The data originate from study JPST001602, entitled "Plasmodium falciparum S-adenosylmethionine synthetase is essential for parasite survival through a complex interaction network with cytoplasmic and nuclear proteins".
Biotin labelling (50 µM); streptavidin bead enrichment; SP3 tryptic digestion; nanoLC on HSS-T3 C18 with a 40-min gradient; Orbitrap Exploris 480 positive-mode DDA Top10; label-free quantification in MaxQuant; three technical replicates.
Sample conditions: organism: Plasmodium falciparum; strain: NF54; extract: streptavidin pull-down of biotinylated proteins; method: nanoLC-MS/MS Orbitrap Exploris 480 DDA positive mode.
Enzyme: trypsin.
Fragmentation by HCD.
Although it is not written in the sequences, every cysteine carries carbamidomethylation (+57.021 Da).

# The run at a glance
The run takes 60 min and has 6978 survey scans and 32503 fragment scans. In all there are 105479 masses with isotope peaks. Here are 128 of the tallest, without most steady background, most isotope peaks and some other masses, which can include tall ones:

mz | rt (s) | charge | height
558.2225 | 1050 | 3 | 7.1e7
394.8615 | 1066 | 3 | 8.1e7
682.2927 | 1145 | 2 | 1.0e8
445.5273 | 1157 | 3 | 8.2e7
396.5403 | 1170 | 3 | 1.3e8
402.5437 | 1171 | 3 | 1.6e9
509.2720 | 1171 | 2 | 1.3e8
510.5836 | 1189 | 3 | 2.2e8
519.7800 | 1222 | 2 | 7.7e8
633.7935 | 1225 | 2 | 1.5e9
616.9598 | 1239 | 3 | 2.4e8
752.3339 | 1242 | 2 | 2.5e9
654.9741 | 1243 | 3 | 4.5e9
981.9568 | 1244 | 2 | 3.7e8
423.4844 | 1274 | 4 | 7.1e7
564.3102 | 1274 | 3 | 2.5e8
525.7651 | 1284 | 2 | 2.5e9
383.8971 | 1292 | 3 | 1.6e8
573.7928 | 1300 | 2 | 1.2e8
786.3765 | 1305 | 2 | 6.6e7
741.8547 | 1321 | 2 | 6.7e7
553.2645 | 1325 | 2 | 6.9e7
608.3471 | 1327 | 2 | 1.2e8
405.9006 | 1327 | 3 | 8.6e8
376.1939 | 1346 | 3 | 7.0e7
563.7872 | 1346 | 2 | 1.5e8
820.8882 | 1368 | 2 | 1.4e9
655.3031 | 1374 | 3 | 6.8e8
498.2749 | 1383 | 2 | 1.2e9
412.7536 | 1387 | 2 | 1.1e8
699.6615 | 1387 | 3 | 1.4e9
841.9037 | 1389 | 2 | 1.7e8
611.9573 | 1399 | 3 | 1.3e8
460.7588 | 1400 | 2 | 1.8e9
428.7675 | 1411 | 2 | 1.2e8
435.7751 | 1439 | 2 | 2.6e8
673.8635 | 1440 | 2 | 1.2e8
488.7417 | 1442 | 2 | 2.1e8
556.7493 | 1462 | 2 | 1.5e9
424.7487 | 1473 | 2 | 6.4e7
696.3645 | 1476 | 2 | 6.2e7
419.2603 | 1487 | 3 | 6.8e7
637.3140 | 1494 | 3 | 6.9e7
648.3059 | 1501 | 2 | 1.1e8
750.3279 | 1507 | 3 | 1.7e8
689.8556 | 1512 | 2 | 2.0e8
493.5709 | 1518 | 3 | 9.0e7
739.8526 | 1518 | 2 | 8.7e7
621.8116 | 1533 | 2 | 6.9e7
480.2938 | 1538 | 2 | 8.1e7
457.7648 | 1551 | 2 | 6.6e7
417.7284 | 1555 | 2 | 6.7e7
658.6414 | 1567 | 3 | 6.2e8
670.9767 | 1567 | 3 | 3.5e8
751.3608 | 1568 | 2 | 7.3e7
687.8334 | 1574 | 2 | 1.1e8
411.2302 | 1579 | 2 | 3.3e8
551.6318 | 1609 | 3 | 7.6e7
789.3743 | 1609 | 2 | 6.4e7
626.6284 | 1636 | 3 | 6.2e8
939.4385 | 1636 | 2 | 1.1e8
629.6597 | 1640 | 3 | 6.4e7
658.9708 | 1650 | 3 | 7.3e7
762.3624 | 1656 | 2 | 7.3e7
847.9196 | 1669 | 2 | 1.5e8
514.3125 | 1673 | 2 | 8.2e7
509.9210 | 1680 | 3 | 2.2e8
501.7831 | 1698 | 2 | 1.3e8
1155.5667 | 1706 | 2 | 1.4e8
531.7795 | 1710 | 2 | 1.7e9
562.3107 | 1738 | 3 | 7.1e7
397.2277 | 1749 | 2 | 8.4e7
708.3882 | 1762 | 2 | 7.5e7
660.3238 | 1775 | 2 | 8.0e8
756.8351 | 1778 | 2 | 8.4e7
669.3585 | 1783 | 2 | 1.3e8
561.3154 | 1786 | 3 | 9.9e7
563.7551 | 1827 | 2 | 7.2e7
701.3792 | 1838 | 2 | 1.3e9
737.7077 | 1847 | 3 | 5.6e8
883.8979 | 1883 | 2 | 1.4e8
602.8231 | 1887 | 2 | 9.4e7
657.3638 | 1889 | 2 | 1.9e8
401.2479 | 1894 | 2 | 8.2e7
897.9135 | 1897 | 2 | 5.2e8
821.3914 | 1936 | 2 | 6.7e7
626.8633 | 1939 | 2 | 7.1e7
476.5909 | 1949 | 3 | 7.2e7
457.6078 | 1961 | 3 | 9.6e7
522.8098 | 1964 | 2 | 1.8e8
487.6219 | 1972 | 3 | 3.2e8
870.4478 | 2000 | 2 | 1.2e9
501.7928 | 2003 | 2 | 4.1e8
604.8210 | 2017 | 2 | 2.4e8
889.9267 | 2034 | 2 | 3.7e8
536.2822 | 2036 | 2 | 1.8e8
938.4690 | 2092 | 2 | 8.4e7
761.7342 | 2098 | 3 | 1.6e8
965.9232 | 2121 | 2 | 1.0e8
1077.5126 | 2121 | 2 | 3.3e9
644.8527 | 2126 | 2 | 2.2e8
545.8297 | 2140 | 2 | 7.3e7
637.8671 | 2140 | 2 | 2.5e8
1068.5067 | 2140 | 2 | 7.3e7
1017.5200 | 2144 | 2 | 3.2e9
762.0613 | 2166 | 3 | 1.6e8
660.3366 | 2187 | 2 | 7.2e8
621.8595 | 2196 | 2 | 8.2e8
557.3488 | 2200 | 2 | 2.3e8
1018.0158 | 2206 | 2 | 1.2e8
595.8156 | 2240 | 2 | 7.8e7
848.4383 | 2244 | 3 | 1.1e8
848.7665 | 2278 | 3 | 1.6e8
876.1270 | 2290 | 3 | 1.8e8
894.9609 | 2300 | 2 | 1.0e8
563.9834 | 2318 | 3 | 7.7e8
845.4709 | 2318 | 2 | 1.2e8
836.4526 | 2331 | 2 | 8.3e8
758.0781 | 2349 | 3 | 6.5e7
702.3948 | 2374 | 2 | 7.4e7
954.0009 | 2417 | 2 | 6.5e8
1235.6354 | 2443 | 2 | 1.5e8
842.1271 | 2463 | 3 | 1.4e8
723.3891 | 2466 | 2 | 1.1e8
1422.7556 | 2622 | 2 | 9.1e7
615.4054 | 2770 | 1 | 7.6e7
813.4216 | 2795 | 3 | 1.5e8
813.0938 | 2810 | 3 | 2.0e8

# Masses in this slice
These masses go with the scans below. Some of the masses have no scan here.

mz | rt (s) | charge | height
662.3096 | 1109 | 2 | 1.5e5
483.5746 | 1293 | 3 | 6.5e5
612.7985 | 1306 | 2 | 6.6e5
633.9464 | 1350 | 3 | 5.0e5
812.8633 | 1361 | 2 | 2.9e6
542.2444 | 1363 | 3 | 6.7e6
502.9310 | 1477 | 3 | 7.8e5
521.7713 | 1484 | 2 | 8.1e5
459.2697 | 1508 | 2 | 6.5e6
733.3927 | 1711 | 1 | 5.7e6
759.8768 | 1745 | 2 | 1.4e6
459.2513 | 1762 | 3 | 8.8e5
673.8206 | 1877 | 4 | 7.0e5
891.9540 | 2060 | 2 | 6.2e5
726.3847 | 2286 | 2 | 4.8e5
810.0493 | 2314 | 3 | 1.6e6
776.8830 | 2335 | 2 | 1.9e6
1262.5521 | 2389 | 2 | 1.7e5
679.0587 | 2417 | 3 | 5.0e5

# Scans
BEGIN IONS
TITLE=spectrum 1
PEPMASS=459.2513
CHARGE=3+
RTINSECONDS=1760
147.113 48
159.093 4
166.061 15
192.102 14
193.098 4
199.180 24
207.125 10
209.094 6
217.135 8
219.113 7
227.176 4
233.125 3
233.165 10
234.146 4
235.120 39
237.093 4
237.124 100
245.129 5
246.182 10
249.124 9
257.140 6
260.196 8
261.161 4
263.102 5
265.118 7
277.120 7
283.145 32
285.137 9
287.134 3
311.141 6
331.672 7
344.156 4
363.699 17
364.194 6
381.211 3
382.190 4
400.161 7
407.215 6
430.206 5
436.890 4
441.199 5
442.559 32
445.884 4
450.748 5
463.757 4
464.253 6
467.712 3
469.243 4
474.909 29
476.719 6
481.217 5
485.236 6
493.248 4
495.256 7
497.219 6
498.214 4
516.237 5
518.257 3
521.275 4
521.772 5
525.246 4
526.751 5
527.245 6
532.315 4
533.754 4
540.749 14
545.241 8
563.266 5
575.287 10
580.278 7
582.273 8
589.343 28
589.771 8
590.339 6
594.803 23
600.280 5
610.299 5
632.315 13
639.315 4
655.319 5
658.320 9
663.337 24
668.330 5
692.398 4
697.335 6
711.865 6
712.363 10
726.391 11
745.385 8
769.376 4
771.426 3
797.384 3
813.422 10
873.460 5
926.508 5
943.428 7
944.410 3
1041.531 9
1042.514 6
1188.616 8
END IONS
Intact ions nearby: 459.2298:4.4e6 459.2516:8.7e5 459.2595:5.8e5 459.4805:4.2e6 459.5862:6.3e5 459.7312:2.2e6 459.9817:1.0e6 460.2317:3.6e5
First choice: ILFEQIHNFSK - 90%
Identified fragments:
ion	m/z
y1	147.113
y2	234.146
y3	381.211
y4	495.256
y5	632.315
y7	873.460
y9 2+	575.287
b2	227.176
y6-H2O 2+	364.194
y8-NH3 2+	493.248
a2	199.180

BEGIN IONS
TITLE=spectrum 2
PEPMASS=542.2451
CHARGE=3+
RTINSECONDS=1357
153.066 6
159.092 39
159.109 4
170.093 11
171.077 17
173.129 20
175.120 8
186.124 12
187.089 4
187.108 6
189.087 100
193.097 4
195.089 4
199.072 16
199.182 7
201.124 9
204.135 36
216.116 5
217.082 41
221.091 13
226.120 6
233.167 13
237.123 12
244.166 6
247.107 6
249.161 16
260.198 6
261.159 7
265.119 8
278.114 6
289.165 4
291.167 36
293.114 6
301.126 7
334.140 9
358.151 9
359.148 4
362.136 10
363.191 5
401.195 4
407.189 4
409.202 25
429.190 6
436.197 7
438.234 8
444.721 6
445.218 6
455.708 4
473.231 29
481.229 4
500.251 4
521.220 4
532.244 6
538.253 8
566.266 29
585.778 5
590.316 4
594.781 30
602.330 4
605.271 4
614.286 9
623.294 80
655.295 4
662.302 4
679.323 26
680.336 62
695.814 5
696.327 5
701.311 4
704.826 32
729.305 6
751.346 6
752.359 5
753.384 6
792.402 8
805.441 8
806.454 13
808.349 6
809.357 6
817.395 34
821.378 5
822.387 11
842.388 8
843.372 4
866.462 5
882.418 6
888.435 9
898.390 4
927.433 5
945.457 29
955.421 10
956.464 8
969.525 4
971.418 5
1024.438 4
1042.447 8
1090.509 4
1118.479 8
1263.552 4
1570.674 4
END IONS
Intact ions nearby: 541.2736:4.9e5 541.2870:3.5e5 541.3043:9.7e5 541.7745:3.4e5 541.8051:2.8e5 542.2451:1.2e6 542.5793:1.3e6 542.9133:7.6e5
First choice: DTYGGWGAHGGGAFSGK - 99%
Identified fragments:
ion	m/z
y2	204.135
y3	291.167
y4	438.234
y8	680.336
y9	817.395
y9 2+	409.202
y10	888.435
y10 2+	444.721
y11	945.457
y11 2+	473.231
y12 2+	566.266
y13 2+	594.781
y14 2+	623.294
y15 2+	704.826
b2	217.082
y2-H2O	186.124
y2-NH3	187.108
y13-H2O 2+	585.778
y14-H2O 2+	614.286
y15-H2O 2+	695.814
b2-H2O	199.072
b3-H2O	362.136
a2	189.087
YG-CO internal	193.097
HG internal	195.089
YG internal	221.091
TY-CO internal	237.123
TY-H2O internal	247.107
TY internal	265.119
YGG internal	278.114
GGWG internal	358.151
Imm-W	159.092
y10 2+ M+1	445.218

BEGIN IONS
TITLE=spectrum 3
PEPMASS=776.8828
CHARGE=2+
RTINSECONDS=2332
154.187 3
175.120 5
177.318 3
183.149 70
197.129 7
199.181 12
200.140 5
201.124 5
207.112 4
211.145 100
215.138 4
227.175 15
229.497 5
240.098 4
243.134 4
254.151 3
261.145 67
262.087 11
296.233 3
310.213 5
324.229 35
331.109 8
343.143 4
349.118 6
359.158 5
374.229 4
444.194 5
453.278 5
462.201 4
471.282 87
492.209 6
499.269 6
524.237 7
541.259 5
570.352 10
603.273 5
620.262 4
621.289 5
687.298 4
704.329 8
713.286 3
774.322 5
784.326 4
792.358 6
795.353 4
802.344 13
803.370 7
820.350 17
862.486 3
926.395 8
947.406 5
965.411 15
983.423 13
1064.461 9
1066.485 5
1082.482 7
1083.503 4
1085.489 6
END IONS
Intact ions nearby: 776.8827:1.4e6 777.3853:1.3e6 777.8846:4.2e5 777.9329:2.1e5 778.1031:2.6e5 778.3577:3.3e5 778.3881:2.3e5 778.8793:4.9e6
First choice: TCSIGTEAYVPLLE - 99%
Identified fragments:
ion	m/z
y2	261.145
y3	374.229
y4	471.282
y5	570.352
b2	262.087
b3	349.118
b4	462.201
b8	820.350
b9	983.423
b10	1082.482
y2-H2O	243.134
b3-H2O	331.109
b4-H2O	444.194
b8-H2O	802.344
b9-H2O	965.411
a8	792.358
PL-CO internal	183.149
VP internal	197.129
LL-CO internal	199.181
SI internal	201.124
PL internal	211.145
LL internal	227.175
VPL internal	310.213
PLL internal	324.229
GTEA internal	359.158

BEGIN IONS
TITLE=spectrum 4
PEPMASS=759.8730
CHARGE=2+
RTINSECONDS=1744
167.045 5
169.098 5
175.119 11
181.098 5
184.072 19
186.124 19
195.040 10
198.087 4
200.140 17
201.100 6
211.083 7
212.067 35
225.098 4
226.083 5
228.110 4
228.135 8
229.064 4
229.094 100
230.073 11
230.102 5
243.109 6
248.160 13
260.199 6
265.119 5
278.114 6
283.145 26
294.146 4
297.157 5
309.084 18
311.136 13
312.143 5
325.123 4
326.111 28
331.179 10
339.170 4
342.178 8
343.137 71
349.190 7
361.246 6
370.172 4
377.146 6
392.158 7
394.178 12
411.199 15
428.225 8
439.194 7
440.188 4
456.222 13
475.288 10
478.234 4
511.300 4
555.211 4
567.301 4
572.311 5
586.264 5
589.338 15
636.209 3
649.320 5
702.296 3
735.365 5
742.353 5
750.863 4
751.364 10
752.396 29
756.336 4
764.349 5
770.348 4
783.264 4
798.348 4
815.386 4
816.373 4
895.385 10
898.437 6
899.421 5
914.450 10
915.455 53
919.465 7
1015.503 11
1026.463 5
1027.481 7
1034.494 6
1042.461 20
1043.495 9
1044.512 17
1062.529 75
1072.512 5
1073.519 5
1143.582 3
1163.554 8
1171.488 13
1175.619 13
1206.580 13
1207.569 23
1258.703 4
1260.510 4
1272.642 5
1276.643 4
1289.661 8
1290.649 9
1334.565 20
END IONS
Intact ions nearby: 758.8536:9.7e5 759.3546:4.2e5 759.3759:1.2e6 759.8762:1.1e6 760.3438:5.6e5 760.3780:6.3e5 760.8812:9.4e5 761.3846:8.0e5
First choice: NNNIFYYNNLTK with an M+1 precursor - 90%
Identified fragments:
ion	m/z
y2	248.160
y3	361.246
y4	475.288
y5	589.338
y6	752.396
y7	915.455
y8	1062.529
y9	1175.619
y10	1289.661
b2	229.094
b3	343.137
b4	456.222
y5-NH3	572.311
y6-NH3	735.365
y7-NH3	898.437
y8-H2O	1044.512
y10-NH3	1272.642
b2-H2O	211.083
b2-NH3	212.067
b3-H2O	325.123
b3-NH3	326.111
b4-NH3	439.194
b5-NH3	586.264
a2	201.100
a4	428.225
parent-NH3 2+	750.863
NI-CO internal	200.140
NI internal	228.135
YN internal	278.114
NNI internal	342.178
YNN internal	392.158
parent-NH3 2+ M+1	751.364
Probable co-eluting peptide: GKYEFMDMEEIK (2+, m/z 760.35): b2 186.124, y2 260.199, b3 349.190, b4 478.234, y5 649.320, b6 756.336, y6 764.349, y8 1042.461, y10 1334.565

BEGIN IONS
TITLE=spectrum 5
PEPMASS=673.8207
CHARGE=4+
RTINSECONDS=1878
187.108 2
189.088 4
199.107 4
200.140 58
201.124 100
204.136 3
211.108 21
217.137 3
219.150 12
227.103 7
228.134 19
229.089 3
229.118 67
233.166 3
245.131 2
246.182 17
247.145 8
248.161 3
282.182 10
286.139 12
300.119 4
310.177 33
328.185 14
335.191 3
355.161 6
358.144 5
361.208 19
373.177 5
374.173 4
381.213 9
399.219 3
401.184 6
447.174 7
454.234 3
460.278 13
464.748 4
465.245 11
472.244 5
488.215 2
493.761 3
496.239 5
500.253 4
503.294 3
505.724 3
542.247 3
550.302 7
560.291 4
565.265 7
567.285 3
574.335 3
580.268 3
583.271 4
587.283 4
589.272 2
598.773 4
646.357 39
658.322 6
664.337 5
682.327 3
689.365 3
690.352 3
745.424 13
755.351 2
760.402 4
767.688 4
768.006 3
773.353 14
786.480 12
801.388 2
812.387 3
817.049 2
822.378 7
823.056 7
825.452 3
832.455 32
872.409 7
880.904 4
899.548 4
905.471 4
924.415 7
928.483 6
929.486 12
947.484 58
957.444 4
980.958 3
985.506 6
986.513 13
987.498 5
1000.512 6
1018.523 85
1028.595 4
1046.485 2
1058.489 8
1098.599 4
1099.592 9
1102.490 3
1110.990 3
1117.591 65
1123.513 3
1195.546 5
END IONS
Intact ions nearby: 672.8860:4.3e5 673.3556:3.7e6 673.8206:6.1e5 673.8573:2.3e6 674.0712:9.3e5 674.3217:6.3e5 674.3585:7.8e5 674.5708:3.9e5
First choice: NIFPEMISHSNNIHTNFEMTSTK - 99%
Identified fragments:
ion	m/z
y2	248.161
y3	335.191
y5	567.285
y8	957.444
y9	1058.489
y10	1195.546
y14 2+	812.387
y15 2+	880.904
y16 2+	924.415
y17 2+	980.958
y18 2+	1046.485
y19 2+	1110.990
y20 3+	773.353
y20 4+	580.268
y21 3+	822.378
b2	228.134
y10-H2O 2+	589.272
y15-NH3 2+	872.409
y19-NH3 2+	1102.490
b2-NH3	211.108
a2	200.140
Probable co-eluting peptide: EVVADSVWVDVK (2+, m/z 673.36): b2 229.118, y2 246.182, b3 328.185, y3 361.208, y4 460.278, y5 646.357, y6 745.424, y7 832.455, y8 947.484, y9 1018.523, y10 1117.591

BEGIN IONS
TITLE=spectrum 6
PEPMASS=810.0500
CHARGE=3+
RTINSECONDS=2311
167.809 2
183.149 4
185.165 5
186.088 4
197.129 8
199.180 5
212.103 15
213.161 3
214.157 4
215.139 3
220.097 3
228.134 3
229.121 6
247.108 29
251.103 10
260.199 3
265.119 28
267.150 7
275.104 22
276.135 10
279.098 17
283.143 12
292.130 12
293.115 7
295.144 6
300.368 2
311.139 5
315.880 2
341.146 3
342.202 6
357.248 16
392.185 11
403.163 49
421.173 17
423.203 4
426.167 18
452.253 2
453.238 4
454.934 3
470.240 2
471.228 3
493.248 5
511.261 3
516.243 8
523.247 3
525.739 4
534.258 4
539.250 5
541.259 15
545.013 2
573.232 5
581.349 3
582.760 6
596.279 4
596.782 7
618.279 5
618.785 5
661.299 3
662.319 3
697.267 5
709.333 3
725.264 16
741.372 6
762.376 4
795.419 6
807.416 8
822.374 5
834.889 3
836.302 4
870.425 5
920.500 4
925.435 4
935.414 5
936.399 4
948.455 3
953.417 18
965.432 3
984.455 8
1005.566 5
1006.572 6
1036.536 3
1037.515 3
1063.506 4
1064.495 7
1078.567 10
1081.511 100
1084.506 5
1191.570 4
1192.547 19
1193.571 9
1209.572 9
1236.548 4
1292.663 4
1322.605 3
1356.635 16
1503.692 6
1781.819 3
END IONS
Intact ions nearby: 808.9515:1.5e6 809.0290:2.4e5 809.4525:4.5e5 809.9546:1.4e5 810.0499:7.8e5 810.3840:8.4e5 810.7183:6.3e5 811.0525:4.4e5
First choice: EYQIIDYFFQPNECSHPLK - 99%
Identified fragments:
ion	m/z
y2	260.199
y3	357.248
y5	581.349
y6	741.372
y7	870.425
y8	984.455
y9	1081.511
y9 2+	541.259
y10	1209.572
y11	1356.635
y12	1503.692
y14	1781.819
b2	293.115
b3	421.173
b4	534.258
b6	762.376
b7	925.435
y9-H2O	1063.506
y9-NH3	1064.495
y10-H2O	1191.570
y10-NH3	1192.547
y10-H2O 2+	596.279
y10-NH3 2+	596.782
b2-H2O	275.104
b3-H2O	403.163
b4-H2O	516.243
a2	265.119
PN internal	212.103
ID internal	229.121
DY-CO internal	251.103
FF-CO internal	267.150
FQ internal	276.135
DY internal	279.098
YF-CO internal	283.143
YQ internal	292.130
FF internal	295.144
YF internal	311.139
PNE internal	341.146
IID internal	342.202
IDY internal	392.185
FFQ internal	423.203
DYF internal	426.167
IDYF internal	539.250
DYFF internal	573.232
PNECSH internal	725.264

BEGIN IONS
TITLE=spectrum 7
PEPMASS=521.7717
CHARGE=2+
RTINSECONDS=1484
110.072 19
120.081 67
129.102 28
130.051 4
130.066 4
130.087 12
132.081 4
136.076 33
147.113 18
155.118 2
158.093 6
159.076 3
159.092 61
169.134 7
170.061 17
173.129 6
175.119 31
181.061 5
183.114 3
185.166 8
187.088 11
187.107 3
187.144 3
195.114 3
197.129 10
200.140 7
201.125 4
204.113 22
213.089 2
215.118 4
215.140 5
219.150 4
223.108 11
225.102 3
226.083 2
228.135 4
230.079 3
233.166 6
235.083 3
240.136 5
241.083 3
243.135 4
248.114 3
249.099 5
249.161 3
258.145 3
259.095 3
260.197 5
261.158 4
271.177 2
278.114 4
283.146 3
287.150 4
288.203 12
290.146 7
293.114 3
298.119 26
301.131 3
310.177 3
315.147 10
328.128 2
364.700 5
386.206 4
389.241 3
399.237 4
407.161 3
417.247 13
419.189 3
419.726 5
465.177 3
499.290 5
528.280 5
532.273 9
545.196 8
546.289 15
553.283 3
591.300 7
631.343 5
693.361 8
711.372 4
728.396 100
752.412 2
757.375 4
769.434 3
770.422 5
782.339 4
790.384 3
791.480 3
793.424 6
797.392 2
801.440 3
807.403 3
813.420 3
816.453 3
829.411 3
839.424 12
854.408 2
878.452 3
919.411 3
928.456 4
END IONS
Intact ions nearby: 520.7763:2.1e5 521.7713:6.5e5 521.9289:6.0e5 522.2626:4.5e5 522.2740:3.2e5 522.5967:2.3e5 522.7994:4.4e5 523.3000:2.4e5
First choice: WQPVIEDR - 99%
Identified fragments:
ion	m/z
y1	175.119
y2	290.146
y3	419.189
y4	532.273
y5	631.343
y6	728.396
y6 2+	364.700
b2	315.147
y1-NH3	158.093
y6-NH3	711.372
y7-NH3	839.424
y7-H2O 2+	419.726
b2-NH3	298.119
a2	287.150
Imm-W	159.092
Probable co-eluting peptide: KQELEENFEELR (3+, m/z 521.93): y2 288.203, b3 386.206, y3 417.247, b4 499.290, y4 546.289, y5 693.361, b6 757.375, y6 807.403

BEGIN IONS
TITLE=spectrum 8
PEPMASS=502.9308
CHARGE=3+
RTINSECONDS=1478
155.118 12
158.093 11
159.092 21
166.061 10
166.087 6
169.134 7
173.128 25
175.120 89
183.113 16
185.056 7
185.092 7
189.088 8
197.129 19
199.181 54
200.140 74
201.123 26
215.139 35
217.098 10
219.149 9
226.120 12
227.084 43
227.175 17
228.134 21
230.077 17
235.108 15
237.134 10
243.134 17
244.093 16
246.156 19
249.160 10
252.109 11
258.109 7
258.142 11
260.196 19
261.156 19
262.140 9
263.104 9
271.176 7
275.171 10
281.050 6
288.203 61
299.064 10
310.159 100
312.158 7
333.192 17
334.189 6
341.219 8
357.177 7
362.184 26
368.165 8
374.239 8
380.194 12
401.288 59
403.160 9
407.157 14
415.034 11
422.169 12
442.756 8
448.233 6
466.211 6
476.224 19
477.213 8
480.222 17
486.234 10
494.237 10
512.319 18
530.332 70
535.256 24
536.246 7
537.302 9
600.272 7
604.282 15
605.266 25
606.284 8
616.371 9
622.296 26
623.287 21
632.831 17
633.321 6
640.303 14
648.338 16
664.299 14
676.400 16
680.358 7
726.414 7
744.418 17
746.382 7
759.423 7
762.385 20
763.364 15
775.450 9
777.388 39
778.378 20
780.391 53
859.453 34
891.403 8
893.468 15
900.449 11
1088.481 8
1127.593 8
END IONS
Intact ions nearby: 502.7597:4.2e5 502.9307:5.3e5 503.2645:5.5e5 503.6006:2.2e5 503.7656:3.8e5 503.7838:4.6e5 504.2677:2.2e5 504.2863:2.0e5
First choice: EIHNEK[Biotin]EIIR - 90%
Identified fragments:
ion	m/z
y1	175.120
y2	288.203
y3	401.288
y4	530.332
y5 2+	442.756
y7	1127.593
y8 2+	632.831
b2	243.134
b3	380.194
b4	494.237
y1-NH3	158.093
y2-NH3	271.176
y4-H2O	512.319
b3-H2O	362.184
b4-H2O	476.224
b4-NH3	477.213
b5-H2O	605.266
b6-H2O 2+	480.222
b7-H2O	1088.481
a2	215.139

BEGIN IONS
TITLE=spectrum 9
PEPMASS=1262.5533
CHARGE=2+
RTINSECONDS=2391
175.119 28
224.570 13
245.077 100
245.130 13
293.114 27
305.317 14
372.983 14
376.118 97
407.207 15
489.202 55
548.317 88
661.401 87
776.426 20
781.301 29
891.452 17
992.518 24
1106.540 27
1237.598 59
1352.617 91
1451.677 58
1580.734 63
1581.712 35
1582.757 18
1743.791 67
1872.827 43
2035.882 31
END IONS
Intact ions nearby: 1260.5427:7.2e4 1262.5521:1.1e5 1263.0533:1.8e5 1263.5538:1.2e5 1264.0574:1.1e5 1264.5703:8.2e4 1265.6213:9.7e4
First choice: DEMLYEYEVDMNTDDLPYLR - 99%
Identified fragments:
ion	m/z
y1	175.119
y4	548.317
y5	661.401
y6	776.426
y7	891.452
y8	992.518
y9	1106.540
y10	1237.598
y11	1352.617
y12	1451.677
y13	1580.734
y14	1743.791
y15	1872.827
y16	2035.882
b2	245.077
b3	376.118
b4	489.202
b6	781.301
ML internal	245.130
YE internal	293.114

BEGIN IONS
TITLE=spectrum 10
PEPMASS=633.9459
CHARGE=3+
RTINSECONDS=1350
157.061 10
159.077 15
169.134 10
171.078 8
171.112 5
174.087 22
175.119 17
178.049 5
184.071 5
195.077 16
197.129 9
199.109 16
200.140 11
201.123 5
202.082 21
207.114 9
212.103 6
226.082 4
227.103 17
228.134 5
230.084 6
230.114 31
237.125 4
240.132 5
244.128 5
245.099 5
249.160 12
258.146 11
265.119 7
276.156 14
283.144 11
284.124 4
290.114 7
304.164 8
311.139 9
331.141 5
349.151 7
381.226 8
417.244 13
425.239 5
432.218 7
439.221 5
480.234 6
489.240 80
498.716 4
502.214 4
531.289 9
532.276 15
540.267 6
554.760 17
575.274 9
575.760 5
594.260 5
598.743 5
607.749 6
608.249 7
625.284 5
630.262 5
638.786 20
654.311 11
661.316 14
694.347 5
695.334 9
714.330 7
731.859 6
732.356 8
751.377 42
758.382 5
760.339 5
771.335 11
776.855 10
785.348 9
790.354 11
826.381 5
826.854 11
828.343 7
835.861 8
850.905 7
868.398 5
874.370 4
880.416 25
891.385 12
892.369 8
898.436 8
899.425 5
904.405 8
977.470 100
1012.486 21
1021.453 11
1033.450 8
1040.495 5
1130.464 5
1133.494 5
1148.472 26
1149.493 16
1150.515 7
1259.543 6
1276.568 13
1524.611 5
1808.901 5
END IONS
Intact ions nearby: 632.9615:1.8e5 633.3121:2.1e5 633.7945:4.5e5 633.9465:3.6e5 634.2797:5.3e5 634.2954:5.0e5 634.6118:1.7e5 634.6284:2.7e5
First choice: TQENN[Deamidated]YHNLMNTYEK - 60% or TQEN[Deamidated]NYHNLMNTYEK - 25% or TQENNYHN[Deamidated]LMNTYEK - 10%
Identified fragments (top candidate):
ion	m/z
y2	276.156
y3	439.221
y4	540.267
y5	654.311
y6	785.348
y7	898.436
y8	1012.486
y9 2+	575.274
y12 2+	771.335
y13 2+	835.861
b2	230.114
y2-H2O	258.146
y13-H2O 2+	826.854
y14-NH3 2+	891.385
b2-H2O	212.103

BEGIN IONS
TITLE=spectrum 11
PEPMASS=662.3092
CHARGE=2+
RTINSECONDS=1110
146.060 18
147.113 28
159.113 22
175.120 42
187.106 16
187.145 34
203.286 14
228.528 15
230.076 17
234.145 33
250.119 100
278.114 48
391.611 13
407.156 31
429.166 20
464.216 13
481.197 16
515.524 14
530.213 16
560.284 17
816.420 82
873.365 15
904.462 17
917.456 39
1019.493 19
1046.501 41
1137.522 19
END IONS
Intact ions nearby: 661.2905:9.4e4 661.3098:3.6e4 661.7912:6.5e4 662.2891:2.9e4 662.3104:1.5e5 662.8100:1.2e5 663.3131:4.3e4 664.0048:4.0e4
First choice: NYETPSDEIQK - 85% or something else - 15%
Identified fragments:
ion	m/z
y1	147.113
y8	917.456
y9	1046.501
b2	278.114
b3	407.156
a2	250.119

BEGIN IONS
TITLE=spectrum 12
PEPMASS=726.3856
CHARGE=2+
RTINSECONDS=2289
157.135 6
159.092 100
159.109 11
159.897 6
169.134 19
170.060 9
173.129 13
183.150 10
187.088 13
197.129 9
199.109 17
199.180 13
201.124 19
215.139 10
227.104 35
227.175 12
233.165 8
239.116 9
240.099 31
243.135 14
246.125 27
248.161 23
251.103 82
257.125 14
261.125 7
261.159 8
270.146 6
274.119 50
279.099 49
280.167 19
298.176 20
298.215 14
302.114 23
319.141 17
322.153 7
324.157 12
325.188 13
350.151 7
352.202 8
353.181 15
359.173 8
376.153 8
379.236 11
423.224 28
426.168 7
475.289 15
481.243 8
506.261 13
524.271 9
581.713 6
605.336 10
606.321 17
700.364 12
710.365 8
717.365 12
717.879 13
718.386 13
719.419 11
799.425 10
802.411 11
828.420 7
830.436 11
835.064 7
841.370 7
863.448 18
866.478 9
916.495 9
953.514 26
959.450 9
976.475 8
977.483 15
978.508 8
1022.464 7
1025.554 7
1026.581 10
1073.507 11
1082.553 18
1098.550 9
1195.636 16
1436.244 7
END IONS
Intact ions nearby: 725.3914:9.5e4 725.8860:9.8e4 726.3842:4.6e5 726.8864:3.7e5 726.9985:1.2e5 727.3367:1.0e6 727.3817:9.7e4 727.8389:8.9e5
First choice: QQLESFLMNITK - 99%
Identified fragments:
ion	m/z
y2	248.161
y4	475.289
y5	606.321
y6	719.419
y7	866.478
y8	953.514
y9	1082.553
y10	1195.636
b2	257.125
b8	977.483
b2-H2O	239.116
b2-NH3	240.099
b3-H2O	352.202
b3-NH3	353.181
b4-H2O	481.243
b7-H2O	828.420
b8-H2O	959.450
b9-H2O	1073.507
parent-H2O 2+	717.365
parent-NH3 2+	717.879
LMN internal	359.173
parent-NH3 2+ M+1	718.386

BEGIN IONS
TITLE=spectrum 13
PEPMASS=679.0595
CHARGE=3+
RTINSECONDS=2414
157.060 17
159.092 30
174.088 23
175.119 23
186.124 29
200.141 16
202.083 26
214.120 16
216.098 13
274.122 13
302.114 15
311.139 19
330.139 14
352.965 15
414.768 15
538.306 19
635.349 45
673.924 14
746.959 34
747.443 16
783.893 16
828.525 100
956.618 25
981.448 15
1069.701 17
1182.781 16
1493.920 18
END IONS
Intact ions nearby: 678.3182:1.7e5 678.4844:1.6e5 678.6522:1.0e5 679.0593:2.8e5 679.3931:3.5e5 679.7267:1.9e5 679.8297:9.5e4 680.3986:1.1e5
First choice: NSQNVFYILKPIGSITLK - 90%
Identified fragments:
ion	m/z
y8	828.525
y8 2+	414.768
y9	956.618
y10	1069.701
y11	1182.781
y13 2+	746.959
b2	202.083
b3	330.139
a2	174.088
NV-CO internal	186.124
NV internal	214.120
SQ internal	216.098
FY internal	311.139

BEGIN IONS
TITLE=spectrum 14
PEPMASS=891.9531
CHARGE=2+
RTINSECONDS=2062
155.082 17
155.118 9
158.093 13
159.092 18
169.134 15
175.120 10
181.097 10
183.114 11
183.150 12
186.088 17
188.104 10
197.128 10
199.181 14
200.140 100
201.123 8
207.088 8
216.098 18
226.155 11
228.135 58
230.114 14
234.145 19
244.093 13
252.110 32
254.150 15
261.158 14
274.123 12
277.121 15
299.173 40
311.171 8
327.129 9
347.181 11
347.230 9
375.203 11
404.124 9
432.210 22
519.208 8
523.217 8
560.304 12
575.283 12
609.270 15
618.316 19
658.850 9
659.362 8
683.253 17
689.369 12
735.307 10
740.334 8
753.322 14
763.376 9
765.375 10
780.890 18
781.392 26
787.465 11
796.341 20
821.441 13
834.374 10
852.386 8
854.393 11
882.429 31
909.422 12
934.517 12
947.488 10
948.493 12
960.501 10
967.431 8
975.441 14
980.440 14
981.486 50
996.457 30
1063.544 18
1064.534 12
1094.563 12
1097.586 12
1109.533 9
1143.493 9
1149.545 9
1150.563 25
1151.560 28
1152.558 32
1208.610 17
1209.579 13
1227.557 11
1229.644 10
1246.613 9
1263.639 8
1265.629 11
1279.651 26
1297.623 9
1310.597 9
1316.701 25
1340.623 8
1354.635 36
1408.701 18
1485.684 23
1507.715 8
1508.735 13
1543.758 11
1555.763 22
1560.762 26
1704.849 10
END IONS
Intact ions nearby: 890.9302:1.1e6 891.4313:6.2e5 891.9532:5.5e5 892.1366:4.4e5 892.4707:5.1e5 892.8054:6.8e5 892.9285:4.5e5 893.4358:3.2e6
First choice: NIFEANIVTYDQIDK - 99%
Identified fragments:
ion	m/z
y5	618.316
y7	882.429
y8	981.486
y9	1094.563
y10	1208.610
y11	1279.651
y13	1555.763
b2	228.135
b3	375.203
b5	575.283
b12	1408.701
y6-H2O	763.376
a2	200.140
ANI internal	299.173

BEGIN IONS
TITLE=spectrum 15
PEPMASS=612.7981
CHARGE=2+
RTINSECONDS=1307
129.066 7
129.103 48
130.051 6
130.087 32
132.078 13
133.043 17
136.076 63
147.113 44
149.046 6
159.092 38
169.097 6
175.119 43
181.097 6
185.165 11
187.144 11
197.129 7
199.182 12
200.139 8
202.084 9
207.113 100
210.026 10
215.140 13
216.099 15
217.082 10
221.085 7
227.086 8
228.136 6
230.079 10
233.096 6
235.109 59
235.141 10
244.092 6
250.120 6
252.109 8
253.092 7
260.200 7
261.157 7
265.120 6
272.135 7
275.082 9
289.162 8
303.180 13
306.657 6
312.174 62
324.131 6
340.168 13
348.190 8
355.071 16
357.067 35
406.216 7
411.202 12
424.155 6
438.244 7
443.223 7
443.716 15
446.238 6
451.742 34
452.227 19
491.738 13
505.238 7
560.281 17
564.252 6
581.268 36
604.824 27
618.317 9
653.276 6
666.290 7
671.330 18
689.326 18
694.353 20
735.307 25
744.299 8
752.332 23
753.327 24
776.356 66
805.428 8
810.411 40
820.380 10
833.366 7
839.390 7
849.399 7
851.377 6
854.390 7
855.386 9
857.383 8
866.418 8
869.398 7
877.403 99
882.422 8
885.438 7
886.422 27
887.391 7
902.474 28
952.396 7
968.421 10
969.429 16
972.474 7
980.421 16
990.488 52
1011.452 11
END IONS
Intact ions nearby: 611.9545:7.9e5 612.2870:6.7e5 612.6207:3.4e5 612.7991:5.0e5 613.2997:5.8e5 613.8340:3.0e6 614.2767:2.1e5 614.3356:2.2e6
First choice: SFLTSENAAER - 99%
Identified fragments:
ion	m/z
y1	175.119
y4	446.238
y5	560.281
y6	689.326
y7	776.356
y8	877.403
y9	990.488
b2	235.109
b3	348.190
y9-H2O	972.474
b8-NH3	833.366
a2	207.113
Probable co-eluting peptide: TNIHDNGINCLEYNR (3+, m/z 611.62): b2 216.099, y2 289.162, y3 452.227, b5 581.268, y5 694.353, b7 752.332, y6 854.390

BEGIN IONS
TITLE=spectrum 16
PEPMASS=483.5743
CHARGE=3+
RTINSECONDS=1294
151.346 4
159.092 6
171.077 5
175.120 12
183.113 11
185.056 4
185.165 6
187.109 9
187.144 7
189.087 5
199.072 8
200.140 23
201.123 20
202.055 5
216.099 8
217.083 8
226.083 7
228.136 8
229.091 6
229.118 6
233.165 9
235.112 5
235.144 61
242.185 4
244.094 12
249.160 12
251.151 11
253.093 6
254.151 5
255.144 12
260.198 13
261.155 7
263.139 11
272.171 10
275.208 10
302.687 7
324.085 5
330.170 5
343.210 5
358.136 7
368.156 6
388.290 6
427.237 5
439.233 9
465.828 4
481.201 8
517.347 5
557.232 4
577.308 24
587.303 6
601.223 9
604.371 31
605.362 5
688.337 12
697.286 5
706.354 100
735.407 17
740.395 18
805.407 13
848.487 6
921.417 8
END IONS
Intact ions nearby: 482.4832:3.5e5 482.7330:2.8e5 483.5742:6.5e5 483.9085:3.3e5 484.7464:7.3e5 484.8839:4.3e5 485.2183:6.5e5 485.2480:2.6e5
First choice: NENNELMSEIKK - 99%
Identified fragments:
ion	m/z
y2	275.208
y3	388.290
y5	604.371
y5 2+	302.687
y6	735.407
y7	848.487
b2	244.094
b3	358.136
b5	601.223
b2-H2O	226.083
b6-NH3	697.286
a2	216.099

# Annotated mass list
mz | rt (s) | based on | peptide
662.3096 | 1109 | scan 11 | NYETPSDEIQK
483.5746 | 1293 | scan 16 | NENNELMSEIKK
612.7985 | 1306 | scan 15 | SFLTSENAAER
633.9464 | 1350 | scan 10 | TQENN[Deamidated]YHNLMNTYEK (site uncertain)
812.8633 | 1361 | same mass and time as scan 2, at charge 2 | DTYGGWGAHGGGAFSGK
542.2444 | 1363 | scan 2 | DTYGGWGAHGGGAFSGK
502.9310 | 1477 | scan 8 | EIHNEK[Biotin]EIIR
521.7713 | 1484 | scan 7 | WQPVIEDR
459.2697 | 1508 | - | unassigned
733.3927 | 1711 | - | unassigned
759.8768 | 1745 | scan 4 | NNNIFYYNNLTK with an M+1 precursor
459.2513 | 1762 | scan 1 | ILFEQIHNFSK
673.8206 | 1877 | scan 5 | NIFPEMISHSNNIHTNFEMTSTK
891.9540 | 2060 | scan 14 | NIFEANIVTYDQIDK
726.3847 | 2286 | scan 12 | QQLESFLMNITK
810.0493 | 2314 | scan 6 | EYQIIDYFFQPNECSHPLK
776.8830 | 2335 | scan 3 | TCSIGTEAYVPLLE
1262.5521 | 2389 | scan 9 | DEMLYEYEVDMNTDDLPYLR
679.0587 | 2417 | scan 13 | NSQNVFYILKPIGSITLK